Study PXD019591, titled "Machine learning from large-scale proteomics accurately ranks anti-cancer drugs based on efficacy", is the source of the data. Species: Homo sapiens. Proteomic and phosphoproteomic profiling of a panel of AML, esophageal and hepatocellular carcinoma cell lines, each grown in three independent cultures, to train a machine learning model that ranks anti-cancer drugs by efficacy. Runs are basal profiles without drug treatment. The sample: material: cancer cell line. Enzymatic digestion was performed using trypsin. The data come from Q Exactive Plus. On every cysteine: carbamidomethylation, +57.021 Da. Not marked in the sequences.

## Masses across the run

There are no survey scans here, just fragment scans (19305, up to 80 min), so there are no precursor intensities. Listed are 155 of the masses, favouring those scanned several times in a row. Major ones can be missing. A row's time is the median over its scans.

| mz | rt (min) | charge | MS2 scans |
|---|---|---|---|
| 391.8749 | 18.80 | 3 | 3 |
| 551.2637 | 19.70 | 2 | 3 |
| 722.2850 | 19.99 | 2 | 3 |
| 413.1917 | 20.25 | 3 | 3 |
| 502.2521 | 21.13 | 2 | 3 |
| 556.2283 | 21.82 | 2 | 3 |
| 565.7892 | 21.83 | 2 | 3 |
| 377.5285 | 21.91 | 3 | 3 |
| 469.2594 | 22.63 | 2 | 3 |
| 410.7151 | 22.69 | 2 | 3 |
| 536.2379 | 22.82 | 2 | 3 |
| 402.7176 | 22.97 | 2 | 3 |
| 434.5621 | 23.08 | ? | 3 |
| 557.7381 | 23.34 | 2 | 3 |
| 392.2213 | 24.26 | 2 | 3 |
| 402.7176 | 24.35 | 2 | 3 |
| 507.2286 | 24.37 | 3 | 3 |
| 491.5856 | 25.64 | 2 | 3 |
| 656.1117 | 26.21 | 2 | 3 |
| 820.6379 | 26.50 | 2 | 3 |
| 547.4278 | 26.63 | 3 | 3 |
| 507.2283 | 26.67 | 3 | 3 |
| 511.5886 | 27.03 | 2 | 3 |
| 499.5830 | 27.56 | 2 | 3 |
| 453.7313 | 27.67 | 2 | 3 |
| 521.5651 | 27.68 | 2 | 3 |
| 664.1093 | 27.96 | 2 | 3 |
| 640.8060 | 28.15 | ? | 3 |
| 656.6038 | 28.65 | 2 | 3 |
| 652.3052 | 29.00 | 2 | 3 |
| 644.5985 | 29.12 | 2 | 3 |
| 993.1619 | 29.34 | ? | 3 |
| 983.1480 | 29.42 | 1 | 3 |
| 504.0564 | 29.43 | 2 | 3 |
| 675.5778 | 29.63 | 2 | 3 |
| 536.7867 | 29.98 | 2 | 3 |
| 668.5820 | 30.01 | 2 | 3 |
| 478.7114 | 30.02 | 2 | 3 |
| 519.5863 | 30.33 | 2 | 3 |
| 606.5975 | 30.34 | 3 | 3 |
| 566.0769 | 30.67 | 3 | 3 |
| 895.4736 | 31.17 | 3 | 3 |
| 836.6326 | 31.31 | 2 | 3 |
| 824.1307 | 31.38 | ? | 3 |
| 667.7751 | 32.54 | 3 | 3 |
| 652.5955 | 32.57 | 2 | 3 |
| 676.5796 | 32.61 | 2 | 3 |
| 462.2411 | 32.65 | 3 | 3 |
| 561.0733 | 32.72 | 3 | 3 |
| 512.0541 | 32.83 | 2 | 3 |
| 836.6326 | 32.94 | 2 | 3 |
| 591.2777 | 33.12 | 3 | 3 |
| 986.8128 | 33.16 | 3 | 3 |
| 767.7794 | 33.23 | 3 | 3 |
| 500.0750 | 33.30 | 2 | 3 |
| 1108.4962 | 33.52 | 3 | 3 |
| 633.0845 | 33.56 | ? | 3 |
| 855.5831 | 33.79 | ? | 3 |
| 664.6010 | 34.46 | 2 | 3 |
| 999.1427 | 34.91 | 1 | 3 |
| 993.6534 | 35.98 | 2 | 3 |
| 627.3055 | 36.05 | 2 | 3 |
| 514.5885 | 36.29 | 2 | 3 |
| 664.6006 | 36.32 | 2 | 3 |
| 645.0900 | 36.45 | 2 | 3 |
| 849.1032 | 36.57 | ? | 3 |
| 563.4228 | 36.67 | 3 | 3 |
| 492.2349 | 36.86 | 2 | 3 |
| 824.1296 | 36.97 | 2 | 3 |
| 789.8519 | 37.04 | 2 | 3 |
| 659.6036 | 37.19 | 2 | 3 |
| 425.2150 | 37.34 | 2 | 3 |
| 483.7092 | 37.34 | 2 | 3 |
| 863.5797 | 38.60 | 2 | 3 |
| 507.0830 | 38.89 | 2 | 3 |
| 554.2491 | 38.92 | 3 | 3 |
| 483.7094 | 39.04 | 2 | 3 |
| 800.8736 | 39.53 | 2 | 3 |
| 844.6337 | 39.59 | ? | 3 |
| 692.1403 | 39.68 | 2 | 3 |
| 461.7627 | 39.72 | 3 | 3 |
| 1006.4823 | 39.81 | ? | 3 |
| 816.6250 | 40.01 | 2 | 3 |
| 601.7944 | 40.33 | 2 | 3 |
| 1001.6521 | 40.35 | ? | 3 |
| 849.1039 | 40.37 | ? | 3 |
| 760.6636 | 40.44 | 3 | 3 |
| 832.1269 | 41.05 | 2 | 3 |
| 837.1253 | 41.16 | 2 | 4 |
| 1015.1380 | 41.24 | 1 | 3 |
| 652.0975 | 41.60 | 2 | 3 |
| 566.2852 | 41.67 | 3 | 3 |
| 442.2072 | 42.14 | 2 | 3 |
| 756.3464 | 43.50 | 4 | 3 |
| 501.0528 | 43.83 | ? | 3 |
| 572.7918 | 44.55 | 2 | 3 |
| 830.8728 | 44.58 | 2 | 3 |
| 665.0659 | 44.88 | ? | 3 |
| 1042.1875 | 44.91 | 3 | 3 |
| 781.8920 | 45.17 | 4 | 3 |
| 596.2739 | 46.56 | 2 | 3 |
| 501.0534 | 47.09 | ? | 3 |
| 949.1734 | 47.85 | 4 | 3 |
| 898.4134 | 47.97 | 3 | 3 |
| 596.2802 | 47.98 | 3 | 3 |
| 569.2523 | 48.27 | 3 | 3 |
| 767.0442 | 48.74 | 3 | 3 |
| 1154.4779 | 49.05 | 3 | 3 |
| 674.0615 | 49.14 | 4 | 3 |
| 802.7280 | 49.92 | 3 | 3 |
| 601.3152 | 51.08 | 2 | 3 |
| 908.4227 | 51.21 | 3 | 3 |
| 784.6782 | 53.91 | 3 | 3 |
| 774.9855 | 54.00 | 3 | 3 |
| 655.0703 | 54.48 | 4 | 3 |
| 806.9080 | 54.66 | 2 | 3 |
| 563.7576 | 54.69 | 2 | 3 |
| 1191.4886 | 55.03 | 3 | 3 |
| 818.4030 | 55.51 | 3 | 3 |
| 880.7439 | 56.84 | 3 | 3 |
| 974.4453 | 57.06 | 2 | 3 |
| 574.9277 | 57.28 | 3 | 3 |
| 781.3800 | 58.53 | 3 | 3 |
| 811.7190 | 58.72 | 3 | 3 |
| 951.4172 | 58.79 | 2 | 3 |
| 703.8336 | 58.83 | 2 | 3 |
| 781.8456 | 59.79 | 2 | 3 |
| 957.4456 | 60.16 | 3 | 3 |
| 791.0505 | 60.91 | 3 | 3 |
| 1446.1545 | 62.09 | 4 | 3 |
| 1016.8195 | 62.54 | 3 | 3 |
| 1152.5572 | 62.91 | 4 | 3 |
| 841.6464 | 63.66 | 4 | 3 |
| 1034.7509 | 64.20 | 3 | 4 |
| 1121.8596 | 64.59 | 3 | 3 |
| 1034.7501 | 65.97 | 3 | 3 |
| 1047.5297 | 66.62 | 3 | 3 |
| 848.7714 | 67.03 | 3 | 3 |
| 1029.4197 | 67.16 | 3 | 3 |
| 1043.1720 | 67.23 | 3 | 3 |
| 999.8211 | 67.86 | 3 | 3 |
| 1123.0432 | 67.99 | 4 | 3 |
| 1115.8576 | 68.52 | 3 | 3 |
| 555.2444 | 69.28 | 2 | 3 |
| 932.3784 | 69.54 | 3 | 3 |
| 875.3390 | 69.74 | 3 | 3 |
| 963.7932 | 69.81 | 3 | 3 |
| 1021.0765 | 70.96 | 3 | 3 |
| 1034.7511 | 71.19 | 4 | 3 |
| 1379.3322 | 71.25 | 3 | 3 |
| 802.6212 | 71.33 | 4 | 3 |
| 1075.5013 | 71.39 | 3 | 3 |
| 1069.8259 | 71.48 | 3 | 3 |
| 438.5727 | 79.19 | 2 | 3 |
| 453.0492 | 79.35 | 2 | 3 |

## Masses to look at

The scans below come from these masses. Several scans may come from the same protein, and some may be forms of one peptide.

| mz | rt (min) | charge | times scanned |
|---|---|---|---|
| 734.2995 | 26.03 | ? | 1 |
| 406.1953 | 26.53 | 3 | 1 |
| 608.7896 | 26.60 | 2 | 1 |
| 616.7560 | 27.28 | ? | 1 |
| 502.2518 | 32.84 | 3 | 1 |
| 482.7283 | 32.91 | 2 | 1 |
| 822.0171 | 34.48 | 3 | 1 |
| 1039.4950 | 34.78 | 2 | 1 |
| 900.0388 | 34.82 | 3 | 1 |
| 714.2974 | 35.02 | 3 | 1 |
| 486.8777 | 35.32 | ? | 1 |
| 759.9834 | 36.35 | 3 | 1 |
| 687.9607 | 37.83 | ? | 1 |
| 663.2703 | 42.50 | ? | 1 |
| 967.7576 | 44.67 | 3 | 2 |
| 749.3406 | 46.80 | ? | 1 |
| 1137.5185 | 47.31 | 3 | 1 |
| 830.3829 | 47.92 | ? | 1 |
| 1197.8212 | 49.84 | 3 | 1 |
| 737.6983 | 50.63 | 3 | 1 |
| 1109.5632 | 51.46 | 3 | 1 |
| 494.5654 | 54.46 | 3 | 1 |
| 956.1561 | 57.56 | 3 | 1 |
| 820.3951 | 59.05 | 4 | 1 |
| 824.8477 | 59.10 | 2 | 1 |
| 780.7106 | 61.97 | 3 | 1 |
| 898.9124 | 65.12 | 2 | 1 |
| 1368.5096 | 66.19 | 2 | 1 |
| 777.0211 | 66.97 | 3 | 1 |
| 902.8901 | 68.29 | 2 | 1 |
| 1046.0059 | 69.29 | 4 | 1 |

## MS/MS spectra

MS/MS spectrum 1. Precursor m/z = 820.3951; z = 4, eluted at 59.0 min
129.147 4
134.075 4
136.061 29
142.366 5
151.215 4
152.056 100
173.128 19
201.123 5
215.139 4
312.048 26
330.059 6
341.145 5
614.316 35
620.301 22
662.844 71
Identified fragments:
ion	m/z
y5	620.301
y11 2+	614.316
y12 2+ +P	662.844
b2 +SL	201.123
a2	173.128
int. LT	215.139
Leading candidate: SLTEISTDFDRSS[Phospho]PPLQPPPVNSLTTENR (0.30); alternatively SLTEIS[Phospho]TDFDRSSPPLQPPPVNSLTTENR (0.10); alternatively SLT[Phospho]EISTDFDRSSPPLQPPPVNSLTTENR (0.05); alternatively SLTEISTDFDRS[Phospho]SPPLQPPPVNSLTTENR (0.05); alternatively other (0.50)
Source protein: Ubiquitin carboxyl-terminal hydrolase CYLD (CYLD, Q9NQC7), if the peptide is right

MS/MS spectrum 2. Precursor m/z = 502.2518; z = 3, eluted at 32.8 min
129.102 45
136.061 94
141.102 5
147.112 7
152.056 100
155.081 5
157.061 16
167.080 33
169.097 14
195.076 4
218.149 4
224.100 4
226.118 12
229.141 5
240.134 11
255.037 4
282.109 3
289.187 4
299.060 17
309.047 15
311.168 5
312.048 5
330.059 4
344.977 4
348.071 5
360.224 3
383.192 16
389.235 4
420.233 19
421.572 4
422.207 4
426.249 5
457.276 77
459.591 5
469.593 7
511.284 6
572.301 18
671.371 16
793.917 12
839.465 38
Identified fragments:
ion	m/z
y1 +K	147.112
y2 +A	218.149
y3 +A	289.187
y4 +A	360.224
y5 +P	457.276
y5 2+	229.141
y6 +D	572.301
y7 +V	671.371
y9 +PA	839.465
y9 2+	420.233
b2 +SS[Phospho]	255.037
y1-H2O	129.102
b2-H3PO4	157.061
parent-H3PO4 3+	469.593
int. PAA	240.134
int. PAAA	311.168
int. PAVD	383.192
Leading candidate: SS[Phospho]PSVKPAVDPAAAK (0.80); alternatively S[Phospho]SPSVKPAVDPAAAK (0.15)
Source protein: Anamorsin (CIAPIN1, Q6FI81)

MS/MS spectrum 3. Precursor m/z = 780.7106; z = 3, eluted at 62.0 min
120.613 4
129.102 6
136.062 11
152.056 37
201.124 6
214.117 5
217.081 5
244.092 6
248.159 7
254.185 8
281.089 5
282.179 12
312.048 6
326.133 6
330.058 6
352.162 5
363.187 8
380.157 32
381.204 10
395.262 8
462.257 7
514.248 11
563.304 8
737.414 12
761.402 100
Identified fragments:
ion	m/z
y2 +TK	248.159
y3 +D	363.187
y4 +V	462.257
y5 +T	563.304
y7 +PT	761.402
y7 2+	381.204
b2 +S[Phospho]L	281.089
b3 +V	380.157
y1-H2O	129.102
b3-H3PO4	282.179
b4-H3PO4	395.262
b7-H3PO4	737.414
a3	352.162
int. VT	201.124
int. NV	214.117
int. TD	217.081
int. EN	244.092
int. PTTVD	514.248
Leading candidate: S[Phospho]LVLENVTDTAQDIPTTVDTK (0.90)
Source protein: Beta/gamma crystallin domain-containing protein 1 (CRYBG1, Q9Y4K1)

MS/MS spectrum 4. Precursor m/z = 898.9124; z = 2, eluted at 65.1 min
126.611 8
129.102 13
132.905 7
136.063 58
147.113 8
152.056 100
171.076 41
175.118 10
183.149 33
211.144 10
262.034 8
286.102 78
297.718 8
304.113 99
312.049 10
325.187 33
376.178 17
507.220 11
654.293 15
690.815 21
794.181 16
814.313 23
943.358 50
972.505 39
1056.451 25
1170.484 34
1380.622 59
Identified fragments:
ion	m/z
y1 +K	147.113
y3 +ND	376.178
y4 +M	507.220
y5 +F	654.293
y6 +C	814.313
y7 +E	943.358
y8 +I	1056.451
y9 +N	1170.484
y11 +PL	1380.622
y11 2+	690.815
b3 +STD	304.113
y1-H2O	129.102
b2-H2O	171.076
b3-H2O	286.102
int. LP-CO	183.149
int. LP	211.144
int. PLN	325.187
Leading candidate: STDLPLNIECFMNDK (0.99)
Source protein: Heat shock protein 105 kDa (HSPH1, Q92598)

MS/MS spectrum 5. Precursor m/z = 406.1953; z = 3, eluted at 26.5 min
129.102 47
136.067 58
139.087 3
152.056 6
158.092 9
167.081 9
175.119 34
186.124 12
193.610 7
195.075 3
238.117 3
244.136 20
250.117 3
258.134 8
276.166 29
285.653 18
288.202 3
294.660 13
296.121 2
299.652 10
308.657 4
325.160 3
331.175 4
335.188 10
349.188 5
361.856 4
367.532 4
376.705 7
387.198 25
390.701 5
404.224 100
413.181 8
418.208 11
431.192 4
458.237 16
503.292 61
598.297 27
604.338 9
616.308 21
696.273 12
Identified fragments:
ion	m/z
y1 +R	175.119
y2 +T	276.166
y3 +Q	404.224
y4 +V	503.292
y5 +T	604.338
b2 +GK	186.124
b3 +Y	349.188
y1-NH3	158.092
y3-NH3	387.198
y3-H2O 2+	193.610
b3-H2O	331.175
b4-H3PO4	418.208
b5-H3PO4 2+	258.134
b6-H3PO4	616.308
b6-H2O	696.273
b6-H3PO4 2+	308.657
Leading candidate: GKYS[Phospho]PTVQTR (0.99)
Source protein: Periplakin (PPL, O60437)

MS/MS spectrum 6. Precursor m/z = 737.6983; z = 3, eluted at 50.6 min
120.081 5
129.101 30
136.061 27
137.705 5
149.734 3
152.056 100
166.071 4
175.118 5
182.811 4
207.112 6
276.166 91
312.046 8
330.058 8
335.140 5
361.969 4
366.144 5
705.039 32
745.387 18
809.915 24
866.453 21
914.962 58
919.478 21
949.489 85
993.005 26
Identified fragments:
ion	m/z
y1 +R	175.118
y2 +T	276.166
y9	949.489
y14 2+	745.387
y15 2+ +E	809.915
y16 2+ +L	866.453
y19-H3PO4 2+	993.005
b18-H3PO4 2+	919.478
parent-H3PO4 3+	705.039
imm(F)	120.081
Leading candidate: KSPS[Phospho]LESLSRPPSLGFGDTR (0.75); alternatively KS[Phospho]PSLESLSRPPSLGFGDTR (0.15)
Source protein: Cytospin-B (SPECC1, Q5M775)

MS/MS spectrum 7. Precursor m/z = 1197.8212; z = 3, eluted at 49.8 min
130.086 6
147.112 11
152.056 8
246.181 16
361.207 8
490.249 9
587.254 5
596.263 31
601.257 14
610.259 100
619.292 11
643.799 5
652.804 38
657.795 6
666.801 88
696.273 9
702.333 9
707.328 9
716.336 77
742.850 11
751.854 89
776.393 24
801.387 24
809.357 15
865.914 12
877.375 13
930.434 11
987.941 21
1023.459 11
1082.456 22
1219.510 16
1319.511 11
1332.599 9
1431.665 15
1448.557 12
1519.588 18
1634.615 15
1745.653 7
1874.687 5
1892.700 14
Identified fragments: none made
Leading candidate: no reliable match

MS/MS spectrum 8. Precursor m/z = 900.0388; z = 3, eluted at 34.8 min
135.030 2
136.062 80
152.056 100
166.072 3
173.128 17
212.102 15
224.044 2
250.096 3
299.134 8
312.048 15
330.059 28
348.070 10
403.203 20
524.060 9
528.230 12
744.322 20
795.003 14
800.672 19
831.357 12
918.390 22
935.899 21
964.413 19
Identified fragments:
ion	m/z
y5	403.203
y8 +PED	744.322
y9 +S	831.357
y10 +S	918.390
y11 2+ +H	528.230
y19-H3PO4 2+	935.899
y20-H3PO4 2+	964.413
a2	173.128
int. PNS	299.134
Leading candidate: SIPNSSSGPYGS[Phospho]QDSVHSSPEDGGGGR (0.45); alternatively SIPNSSSGPYGSQDS[Phospho]VHSSPEDGGGGR (0.40); alternatively other (0.15)
Source protein: E3 ubiquitin-protein ligase ZNRF2 (ZNRF2, Q8NHG8)

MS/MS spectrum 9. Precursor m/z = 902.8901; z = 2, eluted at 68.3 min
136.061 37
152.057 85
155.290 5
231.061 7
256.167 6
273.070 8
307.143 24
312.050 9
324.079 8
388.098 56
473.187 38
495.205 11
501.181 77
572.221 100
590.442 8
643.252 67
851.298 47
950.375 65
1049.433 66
Identified fragments:
ion	m/z
y5	643.252
b3 +LAA	256.167
b9	1049.433
Leading candidate: LAAAYGMKY[Phospho]IETS[Phospho]AR (0.25); alternatively LAAAY[Phospho]GMKYIETS[Phospho]AR (0.15); alternatively LAAAYGMKY[Phospho]IET[Phospho]SAR (0.10); alternatively LAAAY[Phospho]GMKYIET[Phospho]SAR (0.05); alternatively other (0.45)
Source protein: Ras-related protein Rab-39B (RAB39B, Q96DA2), if the peptide is right

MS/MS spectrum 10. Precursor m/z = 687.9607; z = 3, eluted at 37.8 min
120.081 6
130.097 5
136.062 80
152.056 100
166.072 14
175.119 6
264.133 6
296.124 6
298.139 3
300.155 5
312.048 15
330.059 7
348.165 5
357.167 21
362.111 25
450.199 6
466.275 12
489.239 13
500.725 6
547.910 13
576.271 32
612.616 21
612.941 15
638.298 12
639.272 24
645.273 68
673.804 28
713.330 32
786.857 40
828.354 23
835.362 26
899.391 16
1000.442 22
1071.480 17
Identified fragments:
ion	m/z
y8	1000.442
y8 2+	500.725
y10 2+ +NY	639.272
b7	899.391
b7 2+	450.199
b13 2+	828.354
imm(F)	120.081
Leading candidate: SHYLM[Oxidation]HNYPAFMM[Oxidation]EMK (0.40); alternatively SHYLM[Oxidation]HNYPAFM[Oxidation]MEMK (0.35); alternatively SHYLM[Oxidation]HNYPAFMMEM[Oxidation]K (0.15)
Source protein: Isoform 3 of Retrotransposon-derived protein PEG10 (PEG10, Q86TG7-3) (or a close relative)

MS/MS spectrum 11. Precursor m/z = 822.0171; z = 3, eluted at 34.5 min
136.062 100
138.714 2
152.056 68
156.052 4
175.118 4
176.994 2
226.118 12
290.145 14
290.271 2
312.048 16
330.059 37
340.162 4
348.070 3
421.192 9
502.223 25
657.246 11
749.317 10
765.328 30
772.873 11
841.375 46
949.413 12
Identified fragments:
ion	m/z
y1 +R	175.118
y2 +D	290.145
y4 +PD	502.223
y7 +PNQ	841.375
y7 2+	421.192
y14 2+	749.317
b7-H2O	765.328
b9-H2O	949.413
int. PNQ	340.162
Leading candidate: RGS[Phospho]TTSIPSPQSDGGDPNQPDDR (0.20); alternatively RGSTTS[Phospho]IPSPQSDGGDPNQPDDR (0.15); alternatively RGSTT[Phospho]SIPSPQSDGGDPNQPDDR (0.10); alternatively RGST[Phospho]TSIPSPQSDGGDPNQPDDR (0.10); alternatively other (0.45)
Source protein: Nucleotidyltransferase MB21D2 (MB21D2, Q8IYB1), if the peptide is right

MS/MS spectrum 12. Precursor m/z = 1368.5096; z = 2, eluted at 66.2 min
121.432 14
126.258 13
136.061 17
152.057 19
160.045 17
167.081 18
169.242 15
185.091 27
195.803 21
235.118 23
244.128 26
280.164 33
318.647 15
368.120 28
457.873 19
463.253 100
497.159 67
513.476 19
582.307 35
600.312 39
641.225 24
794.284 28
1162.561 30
Identified fragments:
ion	m/z
y4	463.253
y5 +H	600.312
y10	1162.561
b3 +SGV	244.128
y5-H2O	582.307
Leading candidate: SGVSS[Phospho]DNEDDDDEEDGNYLHPSLF (0.30); alternatively SGVS[Phospho]SDNEDDDDEEDGNYLHPSLF (0.25); alternatively other (0.45)
Source protein: Splicing factor, suppressor of white-apricot homolog (SFSWAP, Q12872), if the peptide is right

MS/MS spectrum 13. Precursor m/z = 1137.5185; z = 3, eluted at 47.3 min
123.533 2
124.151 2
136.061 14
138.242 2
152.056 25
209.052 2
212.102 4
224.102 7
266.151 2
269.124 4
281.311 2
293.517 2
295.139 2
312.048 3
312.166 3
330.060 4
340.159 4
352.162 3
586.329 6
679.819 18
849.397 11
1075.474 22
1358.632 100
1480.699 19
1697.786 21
Identified fragments:
ion	m/z
y6	586.329
y10	1075.474
y13 +PSV	1358.632
y13 2+	679.819
y17	1697.786
y17 2+	849.397
y3-NH3	312.166
b5-H3PO4	352.162
int. PN	212.102
int. PNG	269.124
int. APNG	340.159
Leading candidate: GAPGS[Phospho]PTQERPAGGLGEAPNGAPSVCAEEGSLGPR (0.55); alternatively GAPGSPT[Phospho]QERPAGGLGEAPNGAPSVCAEEGSLGPR (0.05); alternatively other (0.40)
Source protein: Beta/gamma crystallin domain-containing protein 1 (CRYBG1, Q9Y4K1), if the peptide is right

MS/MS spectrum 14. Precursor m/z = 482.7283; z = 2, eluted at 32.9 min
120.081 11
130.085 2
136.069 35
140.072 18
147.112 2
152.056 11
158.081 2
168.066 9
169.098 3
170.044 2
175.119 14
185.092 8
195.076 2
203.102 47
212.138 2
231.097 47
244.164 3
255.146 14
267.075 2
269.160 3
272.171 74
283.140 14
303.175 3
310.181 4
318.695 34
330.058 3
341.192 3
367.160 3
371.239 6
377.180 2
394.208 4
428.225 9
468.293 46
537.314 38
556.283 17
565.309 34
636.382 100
Identified fragments:
ion	m/z
y1 +R	175.119
y2 +P	272.171
y3 +V	371.239
y4 +P	468.293
b2 +TE	231.097
y2-NH3	255.146
y5-H3PO4	537.314
y5-H3PO4 2+	269.160
y6-H3PO4	636.382
y6-H3PO4 2+	318.695
a2	203.102
int. VS[Phospho]	267.075
Leading candidate: TEVS[Phospho]PVPR (0.99)
Source protein: Ribosomal RNA-processing protein 8 (RRP8, O43159)

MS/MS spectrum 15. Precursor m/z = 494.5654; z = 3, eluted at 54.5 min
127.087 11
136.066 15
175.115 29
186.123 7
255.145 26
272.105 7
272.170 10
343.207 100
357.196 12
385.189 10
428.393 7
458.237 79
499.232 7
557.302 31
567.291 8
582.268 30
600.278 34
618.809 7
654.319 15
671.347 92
Identified fragments:
ion	m/z
y2 +PR	272.170
y3 +A	343.207
y4 +D	458.237
y5 +V	557.302
y6 +N	671.347
y2-NH3	255.145
y6-NH3	654.319
b3-H3PO4	272.105
b4-H3PO4	385.189
b5-H3PO4	499.232
b6-H3PO4	600.278
Leading candidate: AMS[Phospho]LNTLNVDAPR (0.98)
Source protein: Kinesin light chain 3 (KLC3, Q6P597)

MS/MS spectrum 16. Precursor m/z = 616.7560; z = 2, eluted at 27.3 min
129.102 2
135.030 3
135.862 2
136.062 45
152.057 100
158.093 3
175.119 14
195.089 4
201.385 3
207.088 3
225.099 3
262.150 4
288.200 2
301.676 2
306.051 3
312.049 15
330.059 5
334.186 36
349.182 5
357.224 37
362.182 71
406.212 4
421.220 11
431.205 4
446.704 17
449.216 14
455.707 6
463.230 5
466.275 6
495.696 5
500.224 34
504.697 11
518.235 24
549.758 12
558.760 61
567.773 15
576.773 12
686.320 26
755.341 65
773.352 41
Identified fragments:
ion	m/z
y1 +R	175.119
y2 +S	262.150
y3 +S	349.182
y4 +N	463.230
y9 2+	504.697
b3 +[Gln->pyro-Glu]-QLH	362.182
b4 +S	449.216
y1-NH3	158.093
y7-H3PO4	686.320
y8-H3PO4	773.352
y9-H3PO4 2+	455.707
y9-H2O 2+	495.696
b4-H2O	431.205
b5-H3PO4	518.235
a3	334.186
a4	421.220
parent-H3PO4 2+	567.773
Leading candidate: [Gln->pyro-Glu]-QLHSS[Phospho]PGNSSR (0.99)
Source protein: Beta/gamma crystallin domain-containing protein 1 (CRYBG1, Q9Y4K1)

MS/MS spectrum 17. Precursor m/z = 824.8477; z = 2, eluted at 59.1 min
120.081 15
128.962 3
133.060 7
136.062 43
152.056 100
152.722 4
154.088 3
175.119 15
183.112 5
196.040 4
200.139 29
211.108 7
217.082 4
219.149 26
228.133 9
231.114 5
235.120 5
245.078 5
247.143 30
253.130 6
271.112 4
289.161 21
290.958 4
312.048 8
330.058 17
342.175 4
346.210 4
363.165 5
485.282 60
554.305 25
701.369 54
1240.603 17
Identified fragments:
ion	m/z
y1 +R	175.119
y2 +N	289.161
y4 +PV	485.282
b2 +NL	228.133
b3 +N	342.175
y5-H3PO4	554.305
y6-H3PO4	701.369
b2-NH3	211.108
a2	200.139
imm(F)	120.081
Leading candidate: NLNNS[Phospho]NLFS[Phospho]PVNR (0.99)
Source protein: Nuclear pore complex protein Nup98-Nup96 (NUP98, P52948)

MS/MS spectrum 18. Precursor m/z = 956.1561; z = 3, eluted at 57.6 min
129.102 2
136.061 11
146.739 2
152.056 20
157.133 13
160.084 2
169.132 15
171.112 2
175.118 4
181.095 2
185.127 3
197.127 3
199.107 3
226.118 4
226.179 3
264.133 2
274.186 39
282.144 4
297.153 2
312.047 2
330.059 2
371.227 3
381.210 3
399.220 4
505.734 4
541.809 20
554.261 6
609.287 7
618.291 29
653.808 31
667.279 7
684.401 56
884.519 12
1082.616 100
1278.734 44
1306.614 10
Identified fragments:
ion	m/z
y1 +R	175.118
y2 +V	274.186
y6	684.401
y8 +TV	884.519
y10 +PT	1082.616
y10 2+	541.809
y12 +PV	1278.734
b2 +AI	185.127
a2	157.133
int. PV-CO	169.132
int. PT-CO	171.112
int. PT-H2O	181.095
int. PV	197.127
int. PT	199.107
int. PQ	226.118
int. PQA	297.153
int. VPTT	399.220
Leading candidate: AIPTVNHSGTFS[Phospho]PQAPVPTTVPVVDVR (0.70); alternatively AIPTVNHS[Phospho]GTFSPQAPVPTTVPVVDVR (0.10); alternatively AIPT[Phospho]VNHSGTFSPQAPVPTTVPVVDVR (0.05); alternatively AIPTVNHSGT[Phospho]FSPQAPVPTTVPVVDVR (0.05)
Source protein: Serine/threonine-protein kinase N2 (PKN2, Q16513)

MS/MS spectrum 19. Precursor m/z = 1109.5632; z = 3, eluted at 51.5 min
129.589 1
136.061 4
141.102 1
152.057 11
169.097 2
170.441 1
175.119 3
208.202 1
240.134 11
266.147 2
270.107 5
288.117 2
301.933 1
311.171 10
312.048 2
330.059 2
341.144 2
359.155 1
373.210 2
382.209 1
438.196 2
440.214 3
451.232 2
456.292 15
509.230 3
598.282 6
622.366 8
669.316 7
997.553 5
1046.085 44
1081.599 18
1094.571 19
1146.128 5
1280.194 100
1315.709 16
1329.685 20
Identified fragments:
ion	m/z
y1 +R	175.119
y4 +PAI	456.292
y25 2+	1329.685
b3 +ESA	288.117
b4 +A	359.155
b7 +PAA	598.282
b8 +A	669.316
y6-H3PO4	622.366
y19-H3PO4 2+	997.553
y20-H3PO4 2+	1046.085
y21-H3PO4 2+	1081.599
y22-H3PO4 2+	1146.128
b3-H2O	270.107
b4-H2O	341.144
b5-H2O	438.196
b6-H2O	509.230
int. AP-CO	141.102
int. AP	169.097
int. AAP	240.134
int. APP	266.147
int. AAPA	311.171
Leading candidate: ESAAPAAAPTAEAPPPSVVTRPEPQALPS[Phospho]PAIR (0.90)
Source protein: Probable ATP-dependent RNA helicase DDX17 (DDX17, Q92841)

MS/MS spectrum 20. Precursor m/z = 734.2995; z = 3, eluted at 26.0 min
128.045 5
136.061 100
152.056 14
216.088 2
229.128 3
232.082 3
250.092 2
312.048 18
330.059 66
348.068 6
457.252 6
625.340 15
Identified fragments:
ion	m/z
y4	457.252
y4 2+	229.128
y6 +PA	625.340
Leading candidate: TSGGDHAPDSPSGENS[Phospho]PAPQGR (0.30); alternatively TSGGDHAPDS[Phospho]PSGENSPAPQGR (0.20); alternatively TS[Phospho]GGDHAPDSPSGENSPAPQGR (0.05); alternatively other (0.45)
Source protein: Structure-specific endonuclease subunit MUS81 (MUS81, Q96NY9), if the peptide is right

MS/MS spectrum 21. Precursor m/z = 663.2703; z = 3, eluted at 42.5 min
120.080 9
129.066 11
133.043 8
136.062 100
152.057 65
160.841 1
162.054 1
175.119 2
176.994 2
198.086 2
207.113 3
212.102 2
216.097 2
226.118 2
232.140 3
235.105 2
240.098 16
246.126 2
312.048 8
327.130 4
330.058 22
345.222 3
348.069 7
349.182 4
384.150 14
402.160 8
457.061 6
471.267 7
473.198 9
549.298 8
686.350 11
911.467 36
Identified fragments:
ion	m/z
y1 +R	175.119
y2 +G	232.140
y3 +L	345.222
b4	402.160
b5 +A	473.198
y5-H3PO4	471.267
y7-H3PO4	686.350
y10-H3PO4	911.467
b2-H2O	240.098
b3-H2O	327.130
b4-H2O	384.150
int. SGA-H2O	198.086
int. SGA	216.097
int. PGA	226.118
imm(C(cam))	133.043
Leading candidate: [Acetyl]-SQSGAVSCCPGATNGS[Phospho]LGR (0.80); alternatively [Acetyl]-SQSGAVSCCPGAT[Phospho]NGSLGR (0.10)
Source protein: Epidermal growth factor receptor kinase substrate 8-like protein 2 (EPS8L2, Q9H6S3)

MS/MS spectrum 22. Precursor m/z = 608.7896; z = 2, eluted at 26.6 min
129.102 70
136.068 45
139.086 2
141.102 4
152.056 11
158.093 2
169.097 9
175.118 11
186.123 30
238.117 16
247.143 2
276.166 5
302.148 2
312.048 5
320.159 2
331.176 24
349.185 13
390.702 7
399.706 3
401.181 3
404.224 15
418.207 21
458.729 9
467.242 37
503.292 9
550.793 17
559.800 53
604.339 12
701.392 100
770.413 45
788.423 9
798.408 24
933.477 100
Same neutral mass as scan 5, at another charge and at about the same time. Shared peaks include scan 5's b2, b3, y1, y2, y3, y4 and y5.
Identified fragments:
ion	m/z
y1 +R	175.118
y2 +T	276.166
y3 +Q	404.224
y4 +V	503.292
y5 +T	604.339
y6 +P	701.392
b2 +GK	186.123
b3 +Y	349.185
y1-NH3	158.093
y7-H3PO4	770.413
y8-H3PO4	933.477
y8-H3PO4 2+	467.242
b2-NH3	169.097
b3-H2O	331.176
b4-H3PO4	418.207
parent-H3PO4 2+	559.800
Leading candidate: GKYS[Phospho]PTVQTR (0.99)
Source protein: Periplakin (PPL, O60437)

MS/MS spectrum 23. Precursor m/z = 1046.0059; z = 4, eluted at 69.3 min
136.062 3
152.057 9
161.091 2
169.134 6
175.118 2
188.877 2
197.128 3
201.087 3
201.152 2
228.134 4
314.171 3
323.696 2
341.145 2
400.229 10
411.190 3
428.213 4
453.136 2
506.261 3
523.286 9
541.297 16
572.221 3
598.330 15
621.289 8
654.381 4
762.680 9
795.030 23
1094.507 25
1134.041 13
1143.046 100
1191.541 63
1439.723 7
Identified fragments:
ion	m/z
y1 +R	175.118
y3 +PQ	400.229
y5 +PT	598.330
y20 3+	762.680
y21 3+ +P	795.030
b2 +EA	201.087
b3 +L	314.171
b4 +N	428.213
b5 +I	541.297
b6 +I	654.381
y21-H3PO4 2+	1143.046
b4-NH3	411.190
b5-H2O	523.286
int. PV-CO	169.134
int. PV	197.128
int. LN	228.134
int. PPPVD	506.261
int. PPPVDD	621.289
Leading candidate: EALNIIGDISTSTVSTPVPPPVDDTWLQSASSHS[Phospho]PTPQR (0.45); alternatively EALNIIGDISTSTVSTPVPPPVDDTWLQSASS[Phospho]HSPTPQR (0.15); alternatively EALNIIGDISTSTVSTPVPPPVDDTWLQSAS[Phospho]SHSPTPQR (0.15); alternatively EALNIIGDISTSTVSTPVPPPVDDTWLQS[Phospho]ASSHSPTPQR (0.10); alternatively other (0.15)
Source protein: Dynamin-2 (DNM2, P50570)

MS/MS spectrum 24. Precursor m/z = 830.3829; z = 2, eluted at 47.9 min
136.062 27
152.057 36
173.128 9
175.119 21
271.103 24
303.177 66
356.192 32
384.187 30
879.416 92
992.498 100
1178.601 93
Identified fragments:
ion	m/z
y1 +R	175.119
y2 +Q	303.177
y8	879.416
y9 +I	992.498
y11 +SV	1178.601
b4-H3PO4	271.103
b5-H3PO4	384.187
Leading candidate: SGS[Phospho]GISVISSTSVDQR (0.50); alternatively S[Phospho]GSGISVISSTSVDQR (0.35)
Source protein: Intersectin-1 (ITSN1, Q15811)

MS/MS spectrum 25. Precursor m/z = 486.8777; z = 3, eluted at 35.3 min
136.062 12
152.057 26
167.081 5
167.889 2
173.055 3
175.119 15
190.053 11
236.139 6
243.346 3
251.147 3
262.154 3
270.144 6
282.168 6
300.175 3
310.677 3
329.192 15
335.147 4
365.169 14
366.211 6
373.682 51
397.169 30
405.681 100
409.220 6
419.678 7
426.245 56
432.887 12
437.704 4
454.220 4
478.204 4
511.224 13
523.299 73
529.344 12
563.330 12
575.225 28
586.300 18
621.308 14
Identified fragments:
ion	m/z
y1 +R	175.119
y3 +PG	329.192
y4 +P	426.245
y5 +P	523.299
y5 2+	262.154
y6 2+ +P	310.677
b1 +[Acetyl]-M[Oxidation]	190.053
b4 +DRN	575.225
y4-NH3	409.220
y11-H3PO4 2+	586.300
b4-CH4SO	511.224
b7-H3PO4 2+	419.678
parent-H3PO4 3+	454.220
Leading candidate: [Acetyl]-M[Oxidation]DRNPS[Phospho]PPPPGR (0.99)
Source protein: Protein SAAL1 (SAAL1, Q96ER3)

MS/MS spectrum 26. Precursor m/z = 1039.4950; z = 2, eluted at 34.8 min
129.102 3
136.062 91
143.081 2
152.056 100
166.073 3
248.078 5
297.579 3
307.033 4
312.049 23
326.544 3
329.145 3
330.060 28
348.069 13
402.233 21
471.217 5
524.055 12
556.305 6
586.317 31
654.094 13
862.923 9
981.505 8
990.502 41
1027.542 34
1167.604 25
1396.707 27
Identified fragments:
ion	m/z
y4	402.233
y6 +PS	586.317
y10	1027.542
b2 +AA	143.081
y1-H2O	129.102
y12-H3PO4	1167.604
y15-H3PO4	1396.707
y19-H3PO4 2+	862.923
parent-H3PO4 2+	990.502
int. DGGV	329.145
Leading candidate: AALDGGVASAAS[Phospho]PESKPSPGTK (0.85); alternatively other (0.15)
Source protein: Beta/gamma crystallin domain-containing protein 1 (CRYBG1, Q9Y4K1)

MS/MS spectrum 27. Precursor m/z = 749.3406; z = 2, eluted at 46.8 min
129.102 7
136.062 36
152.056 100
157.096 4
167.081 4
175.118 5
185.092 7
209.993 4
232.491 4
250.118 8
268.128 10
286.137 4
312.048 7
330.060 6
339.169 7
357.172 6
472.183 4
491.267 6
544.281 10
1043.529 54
Identified fragments:
ion	m/z
y1 +R	175.118
y5	544.281
b2 +SP	185.092
b3 +T	286.137
b4 +A	357.172
y10-H3PO4	1043.529
b2-H2O	167.081
b3-H2O	268.128
b4-H2O	339.169
a2	157.096
Leading candidate: SPTAPSVFS[Phospho]PTGNR (0.75); alternatively SPTAPS[Phospho]VFSPTGNR (0.15)
Source protein: Negative elongation factor A (NELFA, Q9H3P2)

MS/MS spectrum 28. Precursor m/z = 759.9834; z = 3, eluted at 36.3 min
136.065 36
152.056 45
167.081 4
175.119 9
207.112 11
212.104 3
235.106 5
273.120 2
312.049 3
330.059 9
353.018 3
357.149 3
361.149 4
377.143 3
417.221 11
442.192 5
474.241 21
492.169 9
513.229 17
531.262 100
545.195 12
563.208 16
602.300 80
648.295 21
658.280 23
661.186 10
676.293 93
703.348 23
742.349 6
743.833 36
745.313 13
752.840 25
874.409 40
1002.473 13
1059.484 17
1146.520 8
Identified fragments:
ion	m/z
y1 +R	175.119
y5	417.221
y6 +G	474.241
y7 +G	531.262
y8 +A	602.300
y9 +T	703.348
y11 +NG	874.409
y13 +GA	1002.473
y14 +G	1059.484
y15 +S	1146.520
y19 2+	752.840
b2 +AY	235.106
b6	661.186
y19-H2O 2+	743.833
b4-H3PO4	361.149
b6-H3PO4	563.208
b7-H3PO4	676.293
a2	207.112
int. NGT	273.120
Leading candidate: AYS[Phospho]GSDLPSSSSGGANGTAGGGGGAR (0.60); alternatively AYSGS[Phospho]DLPSSSSGGANGTAGGGGGAR (0.40)
Source protein: E3 ubiquitin-protein ligase ZNRF2 (ZNRF2, Q8NHG8)

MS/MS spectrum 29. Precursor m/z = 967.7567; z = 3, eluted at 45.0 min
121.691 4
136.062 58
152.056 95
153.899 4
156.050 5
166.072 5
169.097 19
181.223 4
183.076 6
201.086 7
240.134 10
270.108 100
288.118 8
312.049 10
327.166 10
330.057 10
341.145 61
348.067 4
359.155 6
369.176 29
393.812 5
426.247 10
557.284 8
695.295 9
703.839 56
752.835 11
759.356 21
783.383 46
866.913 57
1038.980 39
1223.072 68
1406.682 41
Identified fragments:
ion	m/z
y4	426.247
y5 +M	557.284
y7 +PE	783.383
y13 2+	752.835
b2 +[Acetyl]-SA	201.086
b3 +S	288.118
b4 +A	359.155
y12-H2O 2+	695.295
y13-H3PO4	1406.682
y13-H3PO4 2+	703.839
y16-H3PO4 2+	866.913
y20-H3PO4 2+	1038.980
y24-H3PO4 2+	1223.072
b2-H2O	183.076
b3-H2O	270.108
b4-H2O	341.145
int. AP	169.097
int. APA	240.134
int. PTQ	327.166
int. PAAE	369.176
Leading candidate: [Acetyl]-SASAPAAEGEGTPTQPAS[Phospho]EKEPEMPGPR (0.90)
Source protein: Protein DEK (DEK, P35659)

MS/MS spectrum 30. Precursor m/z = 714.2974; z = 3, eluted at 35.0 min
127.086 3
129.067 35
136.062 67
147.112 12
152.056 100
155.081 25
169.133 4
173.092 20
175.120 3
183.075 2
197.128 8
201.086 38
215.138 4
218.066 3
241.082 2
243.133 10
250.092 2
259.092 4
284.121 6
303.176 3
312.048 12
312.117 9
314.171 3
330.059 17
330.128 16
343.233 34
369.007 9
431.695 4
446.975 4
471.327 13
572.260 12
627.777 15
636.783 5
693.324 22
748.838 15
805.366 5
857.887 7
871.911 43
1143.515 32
Identified fragments: none made
Leading candidate: unidentified

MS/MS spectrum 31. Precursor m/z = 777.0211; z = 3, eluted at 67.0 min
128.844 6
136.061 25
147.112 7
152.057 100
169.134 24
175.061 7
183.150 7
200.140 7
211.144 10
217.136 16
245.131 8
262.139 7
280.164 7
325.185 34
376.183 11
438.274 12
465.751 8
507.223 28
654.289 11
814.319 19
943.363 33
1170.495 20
Compared with scan 4, the neutral mass is about 532.23 Da heavier. Shared peaks include that scan's y1, y3, y4, y5, y6, y7 and y9.
Identified fragments:
ion	m/z
y1 +K	147.112
y2 +D	262.139
y3 +N	376.183
y4 +M	507.223
y5 +F	654.289
y6 +C	814.319
y7 +E	943.363
y9 +NI	1170.495
b2 +LM	245.131
a2	217.136
int. PLN	325.185
int. LPLN	438.274
Leading candidate: LMSSNSTDLPLNIECFMNDK (0.90)
Source protein: Heat shock protein 105 kDa (HSPH1, Q92598)

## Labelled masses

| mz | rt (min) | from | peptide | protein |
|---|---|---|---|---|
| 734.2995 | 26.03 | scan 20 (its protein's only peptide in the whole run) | TSGGDHAPDSPSGENS[Phospho]PAPQGR (only a guess) | MUS81, if the peptide is right (rests on one peptide) |
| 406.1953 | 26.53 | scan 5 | GKYS[Phospho]PTVQTR | PPL |
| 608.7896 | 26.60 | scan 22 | GKYS[Phospho]PTVQTR | PPL |
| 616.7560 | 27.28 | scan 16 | [Gln->pyro-Glu]-QLHSS[Phospho]PGNSSR | CRYBG1 |
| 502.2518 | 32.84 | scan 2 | SS[Phospho]PSVKPAVDPAAAK (site uncertain) | CIAPIN1 |
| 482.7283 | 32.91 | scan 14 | TEVS[Phospho]PVPR | RRP8 |
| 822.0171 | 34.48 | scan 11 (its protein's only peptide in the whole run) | RGS[Phospho]TTSIPSPQSDGGDPNQPDDR (only a guess) | MB21D2, if the peptide is right (rests on one peptide) |
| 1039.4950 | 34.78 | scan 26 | AALDGGVASAAS[Phospho]PESKPSPGTK | CRYBG1 |
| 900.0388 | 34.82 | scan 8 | SIPNSSSGPYGS[Phospho]QDSVHSSPEDGGGGR (site uncertain) | ZNRF2 |
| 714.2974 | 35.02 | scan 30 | unknown | - |
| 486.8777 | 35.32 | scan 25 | [Acetyl]-M[Oxidation]DRNPS[Phospho]PPPPGR | SAAL1 |
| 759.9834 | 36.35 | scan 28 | AYS[Phospho]GSDLPSSSSGGANGTAGGGGGAR (site uncertain) | ZNRF2 |
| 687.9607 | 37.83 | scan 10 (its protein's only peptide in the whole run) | SHYLM[Oxidation]HNYPAFMM[Oxidation]EMK (site uncertain) | PEG10 (or a close relative) (rests on one peptide) |
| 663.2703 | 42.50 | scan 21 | [Acetyl]-SQSGAVSCCPGATNGS[Phospho]LGR (site uncertain) | EPS8L2 |
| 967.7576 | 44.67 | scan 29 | [Acetyl]-SASAPAAEGEGTPTQPAS[Phospho]EKEPEMPGPR | DEK |
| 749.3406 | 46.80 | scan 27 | SPTAPSVFS[Phospho]PTGNR (site uncertain) | NELFA |
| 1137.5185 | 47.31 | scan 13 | GAPGS[Phospho]PTQERPAGGLGEAPNGAPSVCAEEGSLGPR (uncertain) | CRYBG1, if the peptide is right |
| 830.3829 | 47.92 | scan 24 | SGS[Phospho]GISVISSTSVDQR (site uncertain) | ITSN1 |
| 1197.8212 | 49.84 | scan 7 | unknown | - |
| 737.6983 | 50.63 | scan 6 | KSPS[Phospho]LESLSRPPSLGFGDTR (site uncertain) | SPECC1 |
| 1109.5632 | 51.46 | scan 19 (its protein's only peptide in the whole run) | ESAAPAAAPTAEAPPPSVVTRPEPQALPS[Phospho]PAIR | DDX17 (rests on one peptide) |
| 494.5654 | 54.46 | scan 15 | AMS[Phospho]LNTLNVDAPR | KLC3 |
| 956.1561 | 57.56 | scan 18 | AIPTVNHSGTFS[Phospho]PQAPVPTTVPVVDVR (site uncertain) | PKN2 |
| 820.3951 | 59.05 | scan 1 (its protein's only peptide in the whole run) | SLTEISTDFDRSS[Phospho]PPLQPPPVNSLTTENR (only a guess) | CYLD, if the peptide is right (rests on one peptide) |
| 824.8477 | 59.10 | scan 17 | NLNNS[Phospho]NLFS[Phospho]PVNR | NUP98 |
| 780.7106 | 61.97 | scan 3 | S[Phospho]LVLENVTDTAQDIPTTVDTK | CRYBG1 |
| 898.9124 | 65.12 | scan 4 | STDLPLNIECFMNDK | HSPH1 |
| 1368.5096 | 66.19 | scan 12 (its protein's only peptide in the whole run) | SGVSS[Phospho]DNEDDDDEEDGNYLHPSLF (only a guess) | SFSWAP, if the peptide is right (rests on one peptide) |
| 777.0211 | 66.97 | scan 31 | LMSSNSTDLPLNIECFMNDK | HSPH1 |
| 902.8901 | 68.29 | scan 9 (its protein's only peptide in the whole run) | LAAAYGMKY[Phospho]IETS[Phospho]AR (only a guess) | RAB39B, if the peptide is right (rests on one peptide) |
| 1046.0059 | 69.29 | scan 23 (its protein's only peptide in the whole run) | EALNIIGDISTSTVSTPVPPPVDDTWLQSASSHS[Phospho]PTPQR (site uncertain) | DNM2 (rests on one peptide) |

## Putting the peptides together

- Scans 3, 16 and 26: 3 peptides of Beta/gamma crystallin domain-containing protein 1 (CRYBG1, Q9Y4K1). These scans cover residues 254-264, 472-493 and 825-845 of its 2131 residues. Scan 13 may belong here too.
- Scans 4 and 31: 2 peptides of Heat shock protein 105 kDa (HSPH1, Q92598). These scans cover residues 276-295 of its 858 residues.
- Scans 8 and 28: 2 peptides of E3 ubiquitin-protein ligase ZNRF2 (ZNRF2, Q8NHG8). These scans cover residues 17-42 and 102-128 of its 242 residues.